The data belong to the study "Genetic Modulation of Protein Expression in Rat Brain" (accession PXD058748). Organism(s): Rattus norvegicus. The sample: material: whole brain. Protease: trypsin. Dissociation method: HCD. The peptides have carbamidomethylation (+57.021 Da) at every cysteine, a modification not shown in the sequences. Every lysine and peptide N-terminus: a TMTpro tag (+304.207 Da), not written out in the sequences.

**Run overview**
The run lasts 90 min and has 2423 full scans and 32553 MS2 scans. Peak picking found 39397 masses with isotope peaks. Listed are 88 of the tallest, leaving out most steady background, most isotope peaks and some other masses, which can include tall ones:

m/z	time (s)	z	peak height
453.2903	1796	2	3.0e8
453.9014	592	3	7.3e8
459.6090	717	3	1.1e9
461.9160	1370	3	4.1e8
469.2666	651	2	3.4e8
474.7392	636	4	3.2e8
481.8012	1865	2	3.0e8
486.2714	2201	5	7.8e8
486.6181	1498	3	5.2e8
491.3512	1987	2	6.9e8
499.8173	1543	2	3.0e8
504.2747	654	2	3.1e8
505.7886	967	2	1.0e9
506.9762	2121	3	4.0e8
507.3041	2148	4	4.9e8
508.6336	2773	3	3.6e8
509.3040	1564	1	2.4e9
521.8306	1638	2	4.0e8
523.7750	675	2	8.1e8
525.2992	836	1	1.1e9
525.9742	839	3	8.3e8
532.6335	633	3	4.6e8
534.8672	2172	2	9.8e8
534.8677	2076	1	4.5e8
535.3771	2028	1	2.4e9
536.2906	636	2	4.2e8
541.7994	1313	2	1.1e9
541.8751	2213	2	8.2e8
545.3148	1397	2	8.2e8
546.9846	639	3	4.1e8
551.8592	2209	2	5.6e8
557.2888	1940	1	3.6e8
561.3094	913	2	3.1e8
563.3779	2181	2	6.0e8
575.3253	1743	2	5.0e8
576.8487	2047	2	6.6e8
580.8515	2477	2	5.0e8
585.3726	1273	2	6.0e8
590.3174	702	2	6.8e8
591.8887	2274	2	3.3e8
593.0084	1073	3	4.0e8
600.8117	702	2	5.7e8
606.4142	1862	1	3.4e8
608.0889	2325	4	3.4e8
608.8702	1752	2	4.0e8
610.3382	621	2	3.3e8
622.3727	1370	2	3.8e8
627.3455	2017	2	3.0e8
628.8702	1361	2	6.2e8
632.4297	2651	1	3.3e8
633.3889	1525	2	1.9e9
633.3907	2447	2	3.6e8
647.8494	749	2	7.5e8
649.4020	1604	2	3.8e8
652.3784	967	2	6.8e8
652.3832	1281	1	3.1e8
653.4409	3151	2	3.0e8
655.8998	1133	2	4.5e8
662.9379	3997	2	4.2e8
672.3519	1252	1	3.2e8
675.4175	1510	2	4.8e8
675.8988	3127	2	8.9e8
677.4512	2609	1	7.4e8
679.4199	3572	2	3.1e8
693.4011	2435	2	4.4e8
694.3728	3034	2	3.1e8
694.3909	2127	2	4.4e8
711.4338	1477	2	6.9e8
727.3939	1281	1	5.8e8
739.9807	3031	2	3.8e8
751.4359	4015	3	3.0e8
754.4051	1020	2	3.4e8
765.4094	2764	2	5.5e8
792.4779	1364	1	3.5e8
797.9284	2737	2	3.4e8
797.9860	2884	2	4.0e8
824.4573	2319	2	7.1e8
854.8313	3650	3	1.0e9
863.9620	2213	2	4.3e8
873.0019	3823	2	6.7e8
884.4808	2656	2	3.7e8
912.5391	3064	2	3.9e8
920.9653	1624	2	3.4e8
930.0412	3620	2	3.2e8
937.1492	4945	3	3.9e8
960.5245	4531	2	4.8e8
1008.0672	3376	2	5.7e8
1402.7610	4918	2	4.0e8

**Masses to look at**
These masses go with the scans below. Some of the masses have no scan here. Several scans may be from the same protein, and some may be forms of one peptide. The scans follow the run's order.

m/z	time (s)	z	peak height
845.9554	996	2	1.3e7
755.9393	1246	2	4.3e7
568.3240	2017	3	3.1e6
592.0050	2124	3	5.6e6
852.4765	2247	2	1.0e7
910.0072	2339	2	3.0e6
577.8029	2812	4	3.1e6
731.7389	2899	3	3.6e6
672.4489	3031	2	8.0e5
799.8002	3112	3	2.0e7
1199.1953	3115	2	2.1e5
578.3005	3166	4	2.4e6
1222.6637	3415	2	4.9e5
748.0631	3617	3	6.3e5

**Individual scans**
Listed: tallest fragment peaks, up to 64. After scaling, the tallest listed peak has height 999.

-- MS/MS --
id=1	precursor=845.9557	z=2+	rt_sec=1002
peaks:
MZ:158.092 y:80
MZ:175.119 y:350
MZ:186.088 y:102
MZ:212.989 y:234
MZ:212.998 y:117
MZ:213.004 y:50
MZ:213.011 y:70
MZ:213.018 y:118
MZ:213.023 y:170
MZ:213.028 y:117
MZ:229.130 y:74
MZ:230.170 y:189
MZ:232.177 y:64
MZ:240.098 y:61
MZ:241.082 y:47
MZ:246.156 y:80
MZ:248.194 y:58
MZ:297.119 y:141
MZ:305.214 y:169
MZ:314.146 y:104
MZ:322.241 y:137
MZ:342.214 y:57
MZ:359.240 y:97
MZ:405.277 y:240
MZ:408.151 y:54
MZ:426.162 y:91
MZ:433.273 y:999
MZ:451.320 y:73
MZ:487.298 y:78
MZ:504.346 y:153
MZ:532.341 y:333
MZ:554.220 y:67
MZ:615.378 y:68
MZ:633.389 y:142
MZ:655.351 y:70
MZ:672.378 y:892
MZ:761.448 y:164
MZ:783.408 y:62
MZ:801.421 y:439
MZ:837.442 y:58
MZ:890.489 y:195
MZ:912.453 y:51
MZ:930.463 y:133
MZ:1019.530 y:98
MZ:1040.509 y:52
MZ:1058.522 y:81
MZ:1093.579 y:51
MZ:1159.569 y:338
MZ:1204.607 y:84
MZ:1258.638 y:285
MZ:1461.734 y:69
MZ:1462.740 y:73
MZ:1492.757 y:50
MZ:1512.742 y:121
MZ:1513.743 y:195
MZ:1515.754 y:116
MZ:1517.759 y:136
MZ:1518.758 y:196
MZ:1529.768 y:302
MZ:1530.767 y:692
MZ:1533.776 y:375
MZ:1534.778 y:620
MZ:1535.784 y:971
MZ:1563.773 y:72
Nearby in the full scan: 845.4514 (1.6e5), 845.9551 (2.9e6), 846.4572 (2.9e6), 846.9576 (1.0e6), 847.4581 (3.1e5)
What each peak is:
mz,ion
158.09,y1-NH3
175.12,y1
186.09,internal-GQ
229.13,y2-NH3
246.16,y2
305.21,tag ion
314.15,internal-GQQ
342.21,y3-NH3
359.24,y3
405.28,a1
433.27,b1
487.30,y4
504.35,a2
532.34,b2
615.38,b3-H2O
633.39,b3
655.35,y6-NH3
672.38,y6
761.45,b4
783.41,y7-H2O
801.42,y7
837.44,p-NH3^2
890.49,b5
912.45,y8-H2O
930.46,y8
1019.53,b6
1040.51,y9-H2O
1058.52,y9
1159.57,y10
1204.61,b8
1258.64,y11
Call: QVTQEEGQQLAR (almost certain)

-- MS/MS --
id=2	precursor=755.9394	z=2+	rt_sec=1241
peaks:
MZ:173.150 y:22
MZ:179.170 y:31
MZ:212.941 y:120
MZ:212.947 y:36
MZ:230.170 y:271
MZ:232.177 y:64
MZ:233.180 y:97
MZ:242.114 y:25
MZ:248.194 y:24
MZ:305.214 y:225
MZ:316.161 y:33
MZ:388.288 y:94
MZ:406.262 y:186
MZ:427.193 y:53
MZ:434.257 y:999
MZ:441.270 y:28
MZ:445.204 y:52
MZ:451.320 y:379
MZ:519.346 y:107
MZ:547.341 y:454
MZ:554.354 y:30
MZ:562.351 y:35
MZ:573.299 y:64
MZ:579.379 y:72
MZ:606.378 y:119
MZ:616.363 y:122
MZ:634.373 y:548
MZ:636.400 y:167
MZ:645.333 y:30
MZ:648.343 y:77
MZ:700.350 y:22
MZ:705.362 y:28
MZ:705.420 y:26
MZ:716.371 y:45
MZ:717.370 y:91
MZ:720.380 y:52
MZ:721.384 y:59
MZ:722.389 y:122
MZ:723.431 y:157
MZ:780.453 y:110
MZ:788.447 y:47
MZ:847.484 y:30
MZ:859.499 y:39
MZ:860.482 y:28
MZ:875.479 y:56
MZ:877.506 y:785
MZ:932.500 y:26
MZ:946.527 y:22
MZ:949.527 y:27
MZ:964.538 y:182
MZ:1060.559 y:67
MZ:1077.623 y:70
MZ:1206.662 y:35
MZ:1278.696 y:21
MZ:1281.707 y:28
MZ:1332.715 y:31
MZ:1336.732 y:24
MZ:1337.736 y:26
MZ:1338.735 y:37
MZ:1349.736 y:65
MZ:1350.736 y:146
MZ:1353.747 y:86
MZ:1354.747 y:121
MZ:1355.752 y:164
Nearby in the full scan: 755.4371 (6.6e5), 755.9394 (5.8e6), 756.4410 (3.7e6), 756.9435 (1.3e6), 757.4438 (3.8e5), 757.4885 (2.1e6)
What each peak is:
mz,ion
242.11,internal-SPG
305.21,tag ion
406.26,a1
427.19,internal-PGSGQ
434.26,b1
451.32,y1
519.35,a2
547.34,b2
562.35,y2-NH3
579.38,y2
606.38,a3
616.36,b3-H2O
634.37,b3
636.40,y3
705.42,y4-H2O
723.43,y4
780.45,y5
788.45,b5
847.48,a6
859.50,y6-H2O
860.48,y6-NH3
875.48,b6
877.51,y6
932.50,b7
946.53,y7-H2O
964.54,y7
1060.56,b8
1077.62,y8
Call: ELSPGSGQK (almost certain)

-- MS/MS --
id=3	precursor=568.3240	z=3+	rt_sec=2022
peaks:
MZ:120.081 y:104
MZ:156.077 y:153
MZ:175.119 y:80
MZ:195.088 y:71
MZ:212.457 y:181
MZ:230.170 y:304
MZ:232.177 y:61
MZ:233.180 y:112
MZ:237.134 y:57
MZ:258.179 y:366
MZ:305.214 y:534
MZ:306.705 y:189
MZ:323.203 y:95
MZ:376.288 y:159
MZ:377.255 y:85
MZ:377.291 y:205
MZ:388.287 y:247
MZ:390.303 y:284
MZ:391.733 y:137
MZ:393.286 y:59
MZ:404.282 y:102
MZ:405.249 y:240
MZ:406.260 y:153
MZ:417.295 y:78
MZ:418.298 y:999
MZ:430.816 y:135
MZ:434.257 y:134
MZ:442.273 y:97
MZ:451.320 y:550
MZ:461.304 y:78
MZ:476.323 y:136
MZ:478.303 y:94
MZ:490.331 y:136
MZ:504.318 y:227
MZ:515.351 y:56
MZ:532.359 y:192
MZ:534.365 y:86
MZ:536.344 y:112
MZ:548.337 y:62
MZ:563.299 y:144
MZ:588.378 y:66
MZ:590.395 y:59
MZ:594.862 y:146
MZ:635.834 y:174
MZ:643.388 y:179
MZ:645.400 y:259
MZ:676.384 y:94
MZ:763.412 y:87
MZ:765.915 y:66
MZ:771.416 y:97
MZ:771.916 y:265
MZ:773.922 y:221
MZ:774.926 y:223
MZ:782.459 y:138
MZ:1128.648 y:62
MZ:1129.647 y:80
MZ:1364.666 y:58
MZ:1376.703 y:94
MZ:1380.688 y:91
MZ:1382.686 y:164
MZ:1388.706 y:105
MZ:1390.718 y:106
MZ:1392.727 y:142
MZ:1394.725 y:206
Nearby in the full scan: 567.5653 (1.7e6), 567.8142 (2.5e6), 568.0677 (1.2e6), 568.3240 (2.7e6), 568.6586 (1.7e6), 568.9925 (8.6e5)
What each peak is:
mz,ion
120.08,imm F
305.21,tag ion
406.26,y4^2
434.26,b1
451.32,y1
563.30,b2
590.40,y2-NH3
676.38,b3
763.41,b4
Call: EELSEGFRK (highly likely)

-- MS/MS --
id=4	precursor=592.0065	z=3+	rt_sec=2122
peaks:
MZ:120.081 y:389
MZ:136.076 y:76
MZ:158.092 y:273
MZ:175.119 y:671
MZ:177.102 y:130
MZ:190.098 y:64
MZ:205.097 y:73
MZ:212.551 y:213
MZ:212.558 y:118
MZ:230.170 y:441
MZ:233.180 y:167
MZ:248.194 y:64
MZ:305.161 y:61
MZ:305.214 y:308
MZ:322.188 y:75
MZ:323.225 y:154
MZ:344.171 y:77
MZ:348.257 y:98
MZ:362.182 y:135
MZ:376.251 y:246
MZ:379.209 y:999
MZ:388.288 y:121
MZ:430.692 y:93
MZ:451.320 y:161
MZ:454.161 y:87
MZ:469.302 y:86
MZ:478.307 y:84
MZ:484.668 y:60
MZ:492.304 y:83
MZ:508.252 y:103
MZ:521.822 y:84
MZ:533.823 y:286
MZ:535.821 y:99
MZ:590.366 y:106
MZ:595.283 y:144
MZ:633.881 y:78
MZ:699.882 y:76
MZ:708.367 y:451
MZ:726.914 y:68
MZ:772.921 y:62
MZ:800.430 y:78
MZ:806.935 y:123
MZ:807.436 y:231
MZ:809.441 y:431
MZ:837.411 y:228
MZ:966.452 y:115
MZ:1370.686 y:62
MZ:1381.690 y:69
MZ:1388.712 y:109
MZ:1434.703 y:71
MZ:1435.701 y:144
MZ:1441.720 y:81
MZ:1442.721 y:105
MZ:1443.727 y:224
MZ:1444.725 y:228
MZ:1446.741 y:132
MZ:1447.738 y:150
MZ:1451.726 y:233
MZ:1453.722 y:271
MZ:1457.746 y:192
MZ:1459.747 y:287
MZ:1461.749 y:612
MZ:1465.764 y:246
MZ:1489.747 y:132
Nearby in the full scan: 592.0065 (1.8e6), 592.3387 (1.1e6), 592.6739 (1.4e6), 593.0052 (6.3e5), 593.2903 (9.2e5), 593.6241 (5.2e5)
What each peak is:
mz,ion
120.08,imm F
158.09,y1-NH3
175.12,y1
177.10,internal-GF-CO
205.10,internal-GF
305.16,y2-NH3
305.21,tag ion
322.19,y2
348.26,a1
362.18,y3-NH3
376.25,b1
379.21,y3
469.30,b3^2
508.25,y4
533.82,b4^2
590.37,b5^2
595.28,y5
633.88,b6^2
699.88,y9^2
708.37,y6
726.91,b8^2
837.41,y7
966.45,y8
Call: AKEELSEGFR (almost certain)

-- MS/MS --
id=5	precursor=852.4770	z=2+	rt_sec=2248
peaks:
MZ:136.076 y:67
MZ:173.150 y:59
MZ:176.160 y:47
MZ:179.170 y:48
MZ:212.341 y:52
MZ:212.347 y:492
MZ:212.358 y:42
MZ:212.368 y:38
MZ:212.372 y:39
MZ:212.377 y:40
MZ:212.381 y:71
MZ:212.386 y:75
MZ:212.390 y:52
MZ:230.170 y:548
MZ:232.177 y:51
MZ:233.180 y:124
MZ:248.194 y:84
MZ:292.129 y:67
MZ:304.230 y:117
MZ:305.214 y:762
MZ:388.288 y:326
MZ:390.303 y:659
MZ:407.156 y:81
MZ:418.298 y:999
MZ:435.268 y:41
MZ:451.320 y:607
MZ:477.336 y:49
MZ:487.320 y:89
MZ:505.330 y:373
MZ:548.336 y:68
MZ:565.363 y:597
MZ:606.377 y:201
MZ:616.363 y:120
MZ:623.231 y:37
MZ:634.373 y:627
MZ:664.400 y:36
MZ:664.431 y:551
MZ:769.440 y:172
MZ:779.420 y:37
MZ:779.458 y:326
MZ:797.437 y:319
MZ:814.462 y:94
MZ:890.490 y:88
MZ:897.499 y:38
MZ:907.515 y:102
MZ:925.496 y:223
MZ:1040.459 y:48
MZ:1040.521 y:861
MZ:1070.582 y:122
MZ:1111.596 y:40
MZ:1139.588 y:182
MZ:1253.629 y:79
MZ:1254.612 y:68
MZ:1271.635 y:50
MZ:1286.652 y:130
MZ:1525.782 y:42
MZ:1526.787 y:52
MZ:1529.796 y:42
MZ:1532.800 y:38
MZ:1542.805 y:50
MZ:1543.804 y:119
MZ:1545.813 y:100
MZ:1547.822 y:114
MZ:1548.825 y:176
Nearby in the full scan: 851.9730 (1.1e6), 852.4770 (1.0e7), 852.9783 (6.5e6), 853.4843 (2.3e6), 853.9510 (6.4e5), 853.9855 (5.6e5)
What each peak is:
mz,ion
136.08,imm Y
292.13,internal-YQ
305.21,tag ion
390.30,a1
407.16,internal-YQD
418.30,b1
451.32,y1
477.34,a2
487.32,b2-H2O
505.33,b2
548.34,y2-NH3
565.36,y2
606.38,a3
616.36,b3-H2O
634.37,b3
664.43,y3
769.44,a4
779.42,b4-H2O
779.46,y4
797.44,b4
890.49,y5-NH3
897.50,a5
907.52,y5
925.50,b5
1040.52,b6
1070.58,y6
1111.60,a7
1139.59,b7
1253.63,b8
1286.65,y8
Call: LSEYQDVNK (almost certain)

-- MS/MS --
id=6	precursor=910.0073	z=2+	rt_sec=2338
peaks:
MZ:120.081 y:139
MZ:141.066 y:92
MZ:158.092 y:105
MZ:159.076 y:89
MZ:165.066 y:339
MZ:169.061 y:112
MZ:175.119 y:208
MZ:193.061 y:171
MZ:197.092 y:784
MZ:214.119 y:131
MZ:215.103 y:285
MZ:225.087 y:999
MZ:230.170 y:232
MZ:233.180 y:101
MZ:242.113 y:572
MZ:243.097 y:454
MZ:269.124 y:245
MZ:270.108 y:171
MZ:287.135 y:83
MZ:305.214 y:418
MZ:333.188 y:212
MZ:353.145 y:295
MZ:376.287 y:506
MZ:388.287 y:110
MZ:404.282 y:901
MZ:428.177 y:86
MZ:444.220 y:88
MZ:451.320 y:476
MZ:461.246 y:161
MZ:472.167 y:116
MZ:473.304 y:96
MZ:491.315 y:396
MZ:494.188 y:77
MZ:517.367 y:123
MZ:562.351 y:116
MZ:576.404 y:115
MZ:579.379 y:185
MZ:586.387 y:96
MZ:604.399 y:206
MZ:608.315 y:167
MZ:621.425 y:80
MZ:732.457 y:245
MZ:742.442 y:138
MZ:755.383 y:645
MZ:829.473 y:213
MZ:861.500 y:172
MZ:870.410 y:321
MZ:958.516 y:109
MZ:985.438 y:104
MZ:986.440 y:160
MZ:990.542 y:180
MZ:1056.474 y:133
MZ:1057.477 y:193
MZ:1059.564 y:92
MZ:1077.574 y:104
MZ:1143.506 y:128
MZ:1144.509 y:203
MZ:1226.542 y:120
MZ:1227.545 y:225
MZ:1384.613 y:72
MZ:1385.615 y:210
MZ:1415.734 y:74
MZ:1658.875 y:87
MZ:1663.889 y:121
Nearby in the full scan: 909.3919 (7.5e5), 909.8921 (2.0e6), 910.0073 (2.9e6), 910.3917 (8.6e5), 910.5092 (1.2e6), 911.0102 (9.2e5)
What each peak is:
mz,ion
305.21,tag ion
376.29,a1
404.28,b1
451.32,y1
473.30,b2-H2O
491.32,b2
562.35,y2-NH3
576.40,a3
579.38,y2
586.39,b3-H2O
604.40,b3
608.32,y7^2
732.46,b4
742.44,y3
829.47,y4
861.50,b5
958.52,y5
990.54,b6
1059.56,b7-H2O
1077.57,b7
1415.73,y9
Call: VSLQEESYQK (almost certain)

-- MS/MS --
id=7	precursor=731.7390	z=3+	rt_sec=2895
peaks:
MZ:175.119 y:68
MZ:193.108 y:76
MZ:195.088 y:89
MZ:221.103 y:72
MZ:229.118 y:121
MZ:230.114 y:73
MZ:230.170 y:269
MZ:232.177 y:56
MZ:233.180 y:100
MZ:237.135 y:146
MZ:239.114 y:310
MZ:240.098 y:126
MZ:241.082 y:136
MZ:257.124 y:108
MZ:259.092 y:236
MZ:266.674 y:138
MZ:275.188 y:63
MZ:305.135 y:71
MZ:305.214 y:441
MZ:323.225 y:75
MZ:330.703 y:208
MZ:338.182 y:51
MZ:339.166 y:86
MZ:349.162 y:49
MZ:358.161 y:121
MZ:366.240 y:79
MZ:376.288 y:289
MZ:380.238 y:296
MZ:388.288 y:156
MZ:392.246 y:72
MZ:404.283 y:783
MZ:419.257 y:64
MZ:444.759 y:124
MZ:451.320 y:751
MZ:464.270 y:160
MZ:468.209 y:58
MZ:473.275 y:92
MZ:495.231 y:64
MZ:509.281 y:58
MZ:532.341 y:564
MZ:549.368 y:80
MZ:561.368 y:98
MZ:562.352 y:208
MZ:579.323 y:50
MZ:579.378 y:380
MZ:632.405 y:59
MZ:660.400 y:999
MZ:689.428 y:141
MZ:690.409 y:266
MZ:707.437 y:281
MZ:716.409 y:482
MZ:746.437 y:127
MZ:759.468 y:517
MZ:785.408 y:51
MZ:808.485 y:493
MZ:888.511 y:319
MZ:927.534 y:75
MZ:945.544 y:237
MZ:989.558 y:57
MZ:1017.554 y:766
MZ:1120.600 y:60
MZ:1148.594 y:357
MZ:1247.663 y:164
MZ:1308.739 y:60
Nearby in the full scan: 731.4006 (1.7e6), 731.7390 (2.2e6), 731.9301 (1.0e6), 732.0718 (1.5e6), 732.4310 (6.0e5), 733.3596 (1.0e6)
What each peak is:
mz,ion
221.10,internal-HT-H2O
229.12,internal-VE
230.11,internal-TQ
237.14,internal-VH
239.11,internal-HT
241.08,internal-EE-H2O
257.12,internal-QQ
259.09,internal-EE
305.21,tag ion
338.18,internal-VHT
358.16,internal-VEE
376.29,a1
404.28,b1
451.32,y1
464.27,y5-H2O^2
473.28,y5^2
495.23,internal-HTQQ
532.34,b2
561.37,y2-H2O
562.35,y2-NH3
579.32,y7-H2O^2
579.38,y2
632.41,a3
660.40,b3
689.43,y3-H2O
690.41,y3-NH3
707.44,y3
759.47,b4
808.49,y4
888.51,b5
927.53,y5-H2O
945.54,y5
989.56,a6
1017.55,b6
1120.60,a7
1148.59,b7
1247.66,b8
Call: VQQVEEMVHTQQK selected as M+1 (highly likely)

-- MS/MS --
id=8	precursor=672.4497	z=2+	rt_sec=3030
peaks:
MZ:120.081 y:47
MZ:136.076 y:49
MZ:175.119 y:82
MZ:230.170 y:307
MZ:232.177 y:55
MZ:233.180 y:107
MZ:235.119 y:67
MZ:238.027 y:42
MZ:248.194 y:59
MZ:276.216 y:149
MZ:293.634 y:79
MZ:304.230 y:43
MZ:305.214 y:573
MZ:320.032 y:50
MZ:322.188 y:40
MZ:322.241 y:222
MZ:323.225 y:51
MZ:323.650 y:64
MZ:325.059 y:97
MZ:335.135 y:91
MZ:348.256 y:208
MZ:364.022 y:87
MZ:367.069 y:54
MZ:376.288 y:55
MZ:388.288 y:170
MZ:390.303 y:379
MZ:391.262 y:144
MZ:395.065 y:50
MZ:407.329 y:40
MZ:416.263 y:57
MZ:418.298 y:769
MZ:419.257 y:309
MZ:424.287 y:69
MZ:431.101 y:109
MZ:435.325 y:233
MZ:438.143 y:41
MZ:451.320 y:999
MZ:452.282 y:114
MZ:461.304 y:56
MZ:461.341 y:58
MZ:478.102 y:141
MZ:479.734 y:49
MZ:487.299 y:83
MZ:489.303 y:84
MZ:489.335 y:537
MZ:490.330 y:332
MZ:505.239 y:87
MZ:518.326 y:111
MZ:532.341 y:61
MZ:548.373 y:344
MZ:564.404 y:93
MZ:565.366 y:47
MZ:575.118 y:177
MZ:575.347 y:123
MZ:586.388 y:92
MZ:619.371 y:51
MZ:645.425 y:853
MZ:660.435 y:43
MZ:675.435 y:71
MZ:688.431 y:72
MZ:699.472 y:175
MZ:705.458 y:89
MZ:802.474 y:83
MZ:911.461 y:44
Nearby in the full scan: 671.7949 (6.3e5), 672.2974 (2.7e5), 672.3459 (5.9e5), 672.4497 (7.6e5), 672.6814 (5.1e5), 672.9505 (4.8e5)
What each peak is:
mz,ion
305.21,tag ion
390.30,a1
418.30,b1
451.32,y1
461.34,a2
489.34,b2
548.37,y2
586.39,b3
645.43,y3
699.47,b4
Call: LAPIPPK (highly likely)

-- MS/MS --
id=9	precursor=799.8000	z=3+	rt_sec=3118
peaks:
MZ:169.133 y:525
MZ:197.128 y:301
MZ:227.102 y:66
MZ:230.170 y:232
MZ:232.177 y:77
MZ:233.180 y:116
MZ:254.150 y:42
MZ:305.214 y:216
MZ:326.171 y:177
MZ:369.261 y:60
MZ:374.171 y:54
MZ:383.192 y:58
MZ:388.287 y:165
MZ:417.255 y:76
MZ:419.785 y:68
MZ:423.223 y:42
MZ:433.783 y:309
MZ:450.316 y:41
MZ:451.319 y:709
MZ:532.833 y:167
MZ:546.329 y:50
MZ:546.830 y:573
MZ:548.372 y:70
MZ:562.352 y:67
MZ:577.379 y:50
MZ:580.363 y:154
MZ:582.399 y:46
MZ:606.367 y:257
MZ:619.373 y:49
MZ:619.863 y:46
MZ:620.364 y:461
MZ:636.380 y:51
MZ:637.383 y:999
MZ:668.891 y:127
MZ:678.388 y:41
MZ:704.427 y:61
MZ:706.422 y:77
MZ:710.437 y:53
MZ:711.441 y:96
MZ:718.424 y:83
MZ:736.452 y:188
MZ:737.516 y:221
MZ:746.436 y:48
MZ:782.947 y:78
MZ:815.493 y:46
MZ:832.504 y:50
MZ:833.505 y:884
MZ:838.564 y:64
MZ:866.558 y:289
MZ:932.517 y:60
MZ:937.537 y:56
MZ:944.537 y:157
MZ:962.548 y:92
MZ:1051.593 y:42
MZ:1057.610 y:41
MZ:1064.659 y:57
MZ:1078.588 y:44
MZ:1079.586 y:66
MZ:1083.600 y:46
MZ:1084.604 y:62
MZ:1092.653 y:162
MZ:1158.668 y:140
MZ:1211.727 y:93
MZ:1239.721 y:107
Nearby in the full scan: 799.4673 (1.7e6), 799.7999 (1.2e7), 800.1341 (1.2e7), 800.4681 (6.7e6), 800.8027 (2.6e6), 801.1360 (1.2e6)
What each peak is:
mz,ion
169.13,internal-PV-CO
197.13,internal-PV
227.10,internal-EP
254.15,internal-PVG
305.21,tag ion
326.17,internal-PVE
369.26,b1^2
374.17,internal-PEF
383.19,internal-EPVG
417.26,y5^2
423.22,internal-PVEP
433.78,b2^2
451.32,y1
546.83,b4^2
562.35,y2-H2O
580.36,y2
619.37,y3-H2O
620.36,b5^2
637.38,y3
668.89,b6^2
718.42,b7^2
736.45,y4
737.52,b1
782.95,b8^2
815.49,y5-H2O
833.51,y5
838.56,a2
866.56,b2
944.54,y6-H2O
962.55,y6
1064.66,a4
1092.65,b4
1158.67,y8
1211.73,a5
1239.72,b5
Call: KEPEFPVEPVGEK (almost certain)

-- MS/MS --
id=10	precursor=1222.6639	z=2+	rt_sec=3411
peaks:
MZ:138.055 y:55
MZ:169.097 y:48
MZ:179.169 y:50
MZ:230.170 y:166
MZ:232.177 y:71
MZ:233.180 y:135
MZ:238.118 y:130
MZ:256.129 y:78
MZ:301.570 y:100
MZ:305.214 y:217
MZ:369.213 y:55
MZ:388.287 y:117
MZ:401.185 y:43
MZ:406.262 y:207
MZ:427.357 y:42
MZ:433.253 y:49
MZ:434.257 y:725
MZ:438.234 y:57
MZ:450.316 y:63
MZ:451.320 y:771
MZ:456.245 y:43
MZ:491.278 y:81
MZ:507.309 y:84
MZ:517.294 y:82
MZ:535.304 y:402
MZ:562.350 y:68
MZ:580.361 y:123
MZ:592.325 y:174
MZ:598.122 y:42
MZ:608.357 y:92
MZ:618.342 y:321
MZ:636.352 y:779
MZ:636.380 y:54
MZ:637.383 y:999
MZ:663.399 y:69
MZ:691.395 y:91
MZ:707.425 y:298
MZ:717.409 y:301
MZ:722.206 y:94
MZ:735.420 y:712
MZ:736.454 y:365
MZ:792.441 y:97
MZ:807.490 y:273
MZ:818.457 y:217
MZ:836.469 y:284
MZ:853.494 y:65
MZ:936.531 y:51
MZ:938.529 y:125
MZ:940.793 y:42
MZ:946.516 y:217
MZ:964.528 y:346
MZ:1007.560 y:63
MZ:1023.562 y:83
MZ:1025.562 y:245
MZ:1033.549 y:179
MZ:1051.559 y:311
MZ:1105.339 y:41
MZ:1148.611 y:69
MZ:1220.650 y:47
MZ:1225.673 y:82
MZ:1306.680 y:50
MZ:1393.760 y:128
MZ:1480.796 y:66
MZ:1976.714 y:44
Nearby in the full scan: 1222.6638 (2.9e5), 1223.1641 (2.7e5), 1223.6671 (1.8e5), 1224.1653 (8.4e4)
What each peak is:
mz,ion
169.10,internal-PA
238.12,internal-SPA-H2O
256.13,internal-SPA
305.21,tag ion
369.21,internal-PASL
406.26,a1
434.26,b1
451.32,y1
456.25,internal-PASLS
507.31,a2
517.29,b2-H2O
535.30,b2
562.35,y2-H2O
580.36,y2
608.36,a3
618.34,b3-H2O
636.35,b3
637.38,y3
707.43,a4
717.41,b4-H2O
735.42,b4
736.45,y4
807.49,y5
818.46,b5-H2O
836.47,b5
936.53,a6
938.53,y6
946.52,b6-H2O
964.53,b6
1007.56,y7-H2O
1023.56,a7
1025.56,y7
1033.55,b7-H2O
1051.56,b7
1148.61,b8
1225.67,y9
1306.68,b10
1393.76,y11
1480.80,y12
Call: ETTVTQSPASLSMAVGEK (almost certain)

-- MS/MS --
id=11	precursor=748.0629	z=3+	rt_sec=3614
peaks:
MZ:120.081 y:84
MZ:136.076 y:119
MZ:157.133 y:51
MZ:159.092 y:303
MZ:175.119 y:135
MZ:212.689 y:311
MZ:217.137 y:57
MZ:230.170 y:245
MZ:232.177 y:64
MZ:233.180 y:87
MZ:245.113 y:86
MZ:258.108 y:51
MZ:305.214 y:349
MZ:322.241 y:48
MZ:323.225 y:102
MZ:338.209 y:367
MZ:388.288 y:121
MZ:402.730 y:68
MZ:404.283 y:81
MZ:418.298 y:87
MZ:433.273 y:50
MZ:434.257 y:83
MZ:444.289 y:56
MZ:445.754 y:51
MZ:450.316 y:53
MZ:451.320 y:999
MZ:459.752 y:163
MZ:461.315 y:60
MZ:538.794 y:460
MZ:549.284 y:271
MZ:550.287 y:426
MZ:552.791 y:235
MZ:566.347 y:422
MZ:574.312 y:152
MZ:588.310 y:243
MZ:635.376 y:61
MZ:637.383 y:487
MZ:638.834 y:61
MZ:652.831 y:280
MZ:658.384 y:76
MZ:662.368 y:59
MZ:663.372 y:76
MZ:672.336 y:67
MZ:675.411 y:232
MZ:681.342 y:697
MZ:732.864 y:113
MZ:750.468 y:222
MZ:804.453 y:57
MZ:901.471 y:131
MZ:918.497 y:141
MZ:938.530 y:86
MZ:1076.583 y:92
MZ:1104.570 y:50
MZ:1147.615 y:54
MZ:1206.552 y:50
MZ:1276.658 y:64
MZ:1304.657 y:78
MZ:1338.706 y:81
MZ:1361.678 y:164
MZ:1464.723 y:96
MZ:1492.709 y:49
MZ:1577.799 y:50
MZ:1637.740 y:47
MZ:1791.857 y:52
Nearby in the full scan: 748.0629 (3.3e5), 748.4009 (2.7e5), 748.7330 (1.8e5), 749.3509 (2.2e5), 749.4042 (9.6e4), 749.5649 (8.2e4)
What each peak is:
mz,ion
159.09,imm W
258.11,internal-AEG
305.21,tag ion
338.21,b3^2
402.73,b4^2
451.32,y1
459.75,b5^2
461.32,b1
552.79,b6^2
566.35,y2
588.31,b7^2
637.38,y3
652.83,b8^2
658.38,b3-NH3
672.34,b9-H2O^2
675.41,b3
681.34,b9^2
750.47,y4
804.45,b4
901.47,b5-NH3
918.50,b5
938.53,y6
1076.58,a6
1104.57,b6
1276.66,a8
1304.66,b8
1361.68,b9
1464.72,a10
1492.71,b10
1791.86,b13
Call: RVDENWAEGMLADK (almost certain)

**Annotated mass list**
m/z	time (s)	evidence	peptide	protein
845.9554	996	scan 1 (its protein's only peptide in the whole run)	QVTQEEGQQLAR	Rras2 (rests on one peptide)
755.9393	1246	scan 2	ELSPGSGQK	Arhgap44
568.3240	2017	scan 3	EELSEGFRK	Tmem38a
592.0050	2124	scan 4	AKEELSEGFR	Tmem38a
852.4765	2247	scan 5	LSEYQDVNK	Arhgap44
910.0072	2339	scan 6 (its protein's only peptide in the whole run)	VSLQEESYQK	Pde4b (rests on one peptide)
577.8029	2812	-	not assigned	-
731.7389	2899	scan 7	VQQVEEMVHTQQK selected as M+1	-
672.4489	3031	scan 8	LAPIPPK	Arhgap44
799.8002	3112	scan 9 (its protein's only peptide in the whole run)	KEPEFPVEPVGEK	Rock2 (rests on one peptide)
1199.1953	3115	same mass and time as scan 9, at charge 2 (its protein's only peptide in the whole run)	KEPEFPVEPVGEK	Rock2 (rests on one peptide)
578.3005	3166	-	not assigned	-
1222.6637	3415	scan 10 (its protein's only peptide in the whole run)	ETTVTQSPASLSMAVGEK	Ig-like domain-containing protein (A0A8I6AQD7) (rests on one peptide)
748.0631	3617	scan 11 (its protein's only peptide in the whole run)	RVDENWAEGMLADK	Sh3rf1 (rests on one peptide)

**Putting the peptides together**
- Scans 2, 5 and 8: 3 peptides of Rho GTPase-activating protein 44 (Arhgap44, F1LQX4). These scans cover residues 388-396, 596-604 and 647-653 of its 814 residues.
- Scans 3 and 4: 2 peptides of Trimeric intracellular cation channel type A (Tmem38a, A6ZIQ8). These scans cover residues 280-290 of its 297 residues.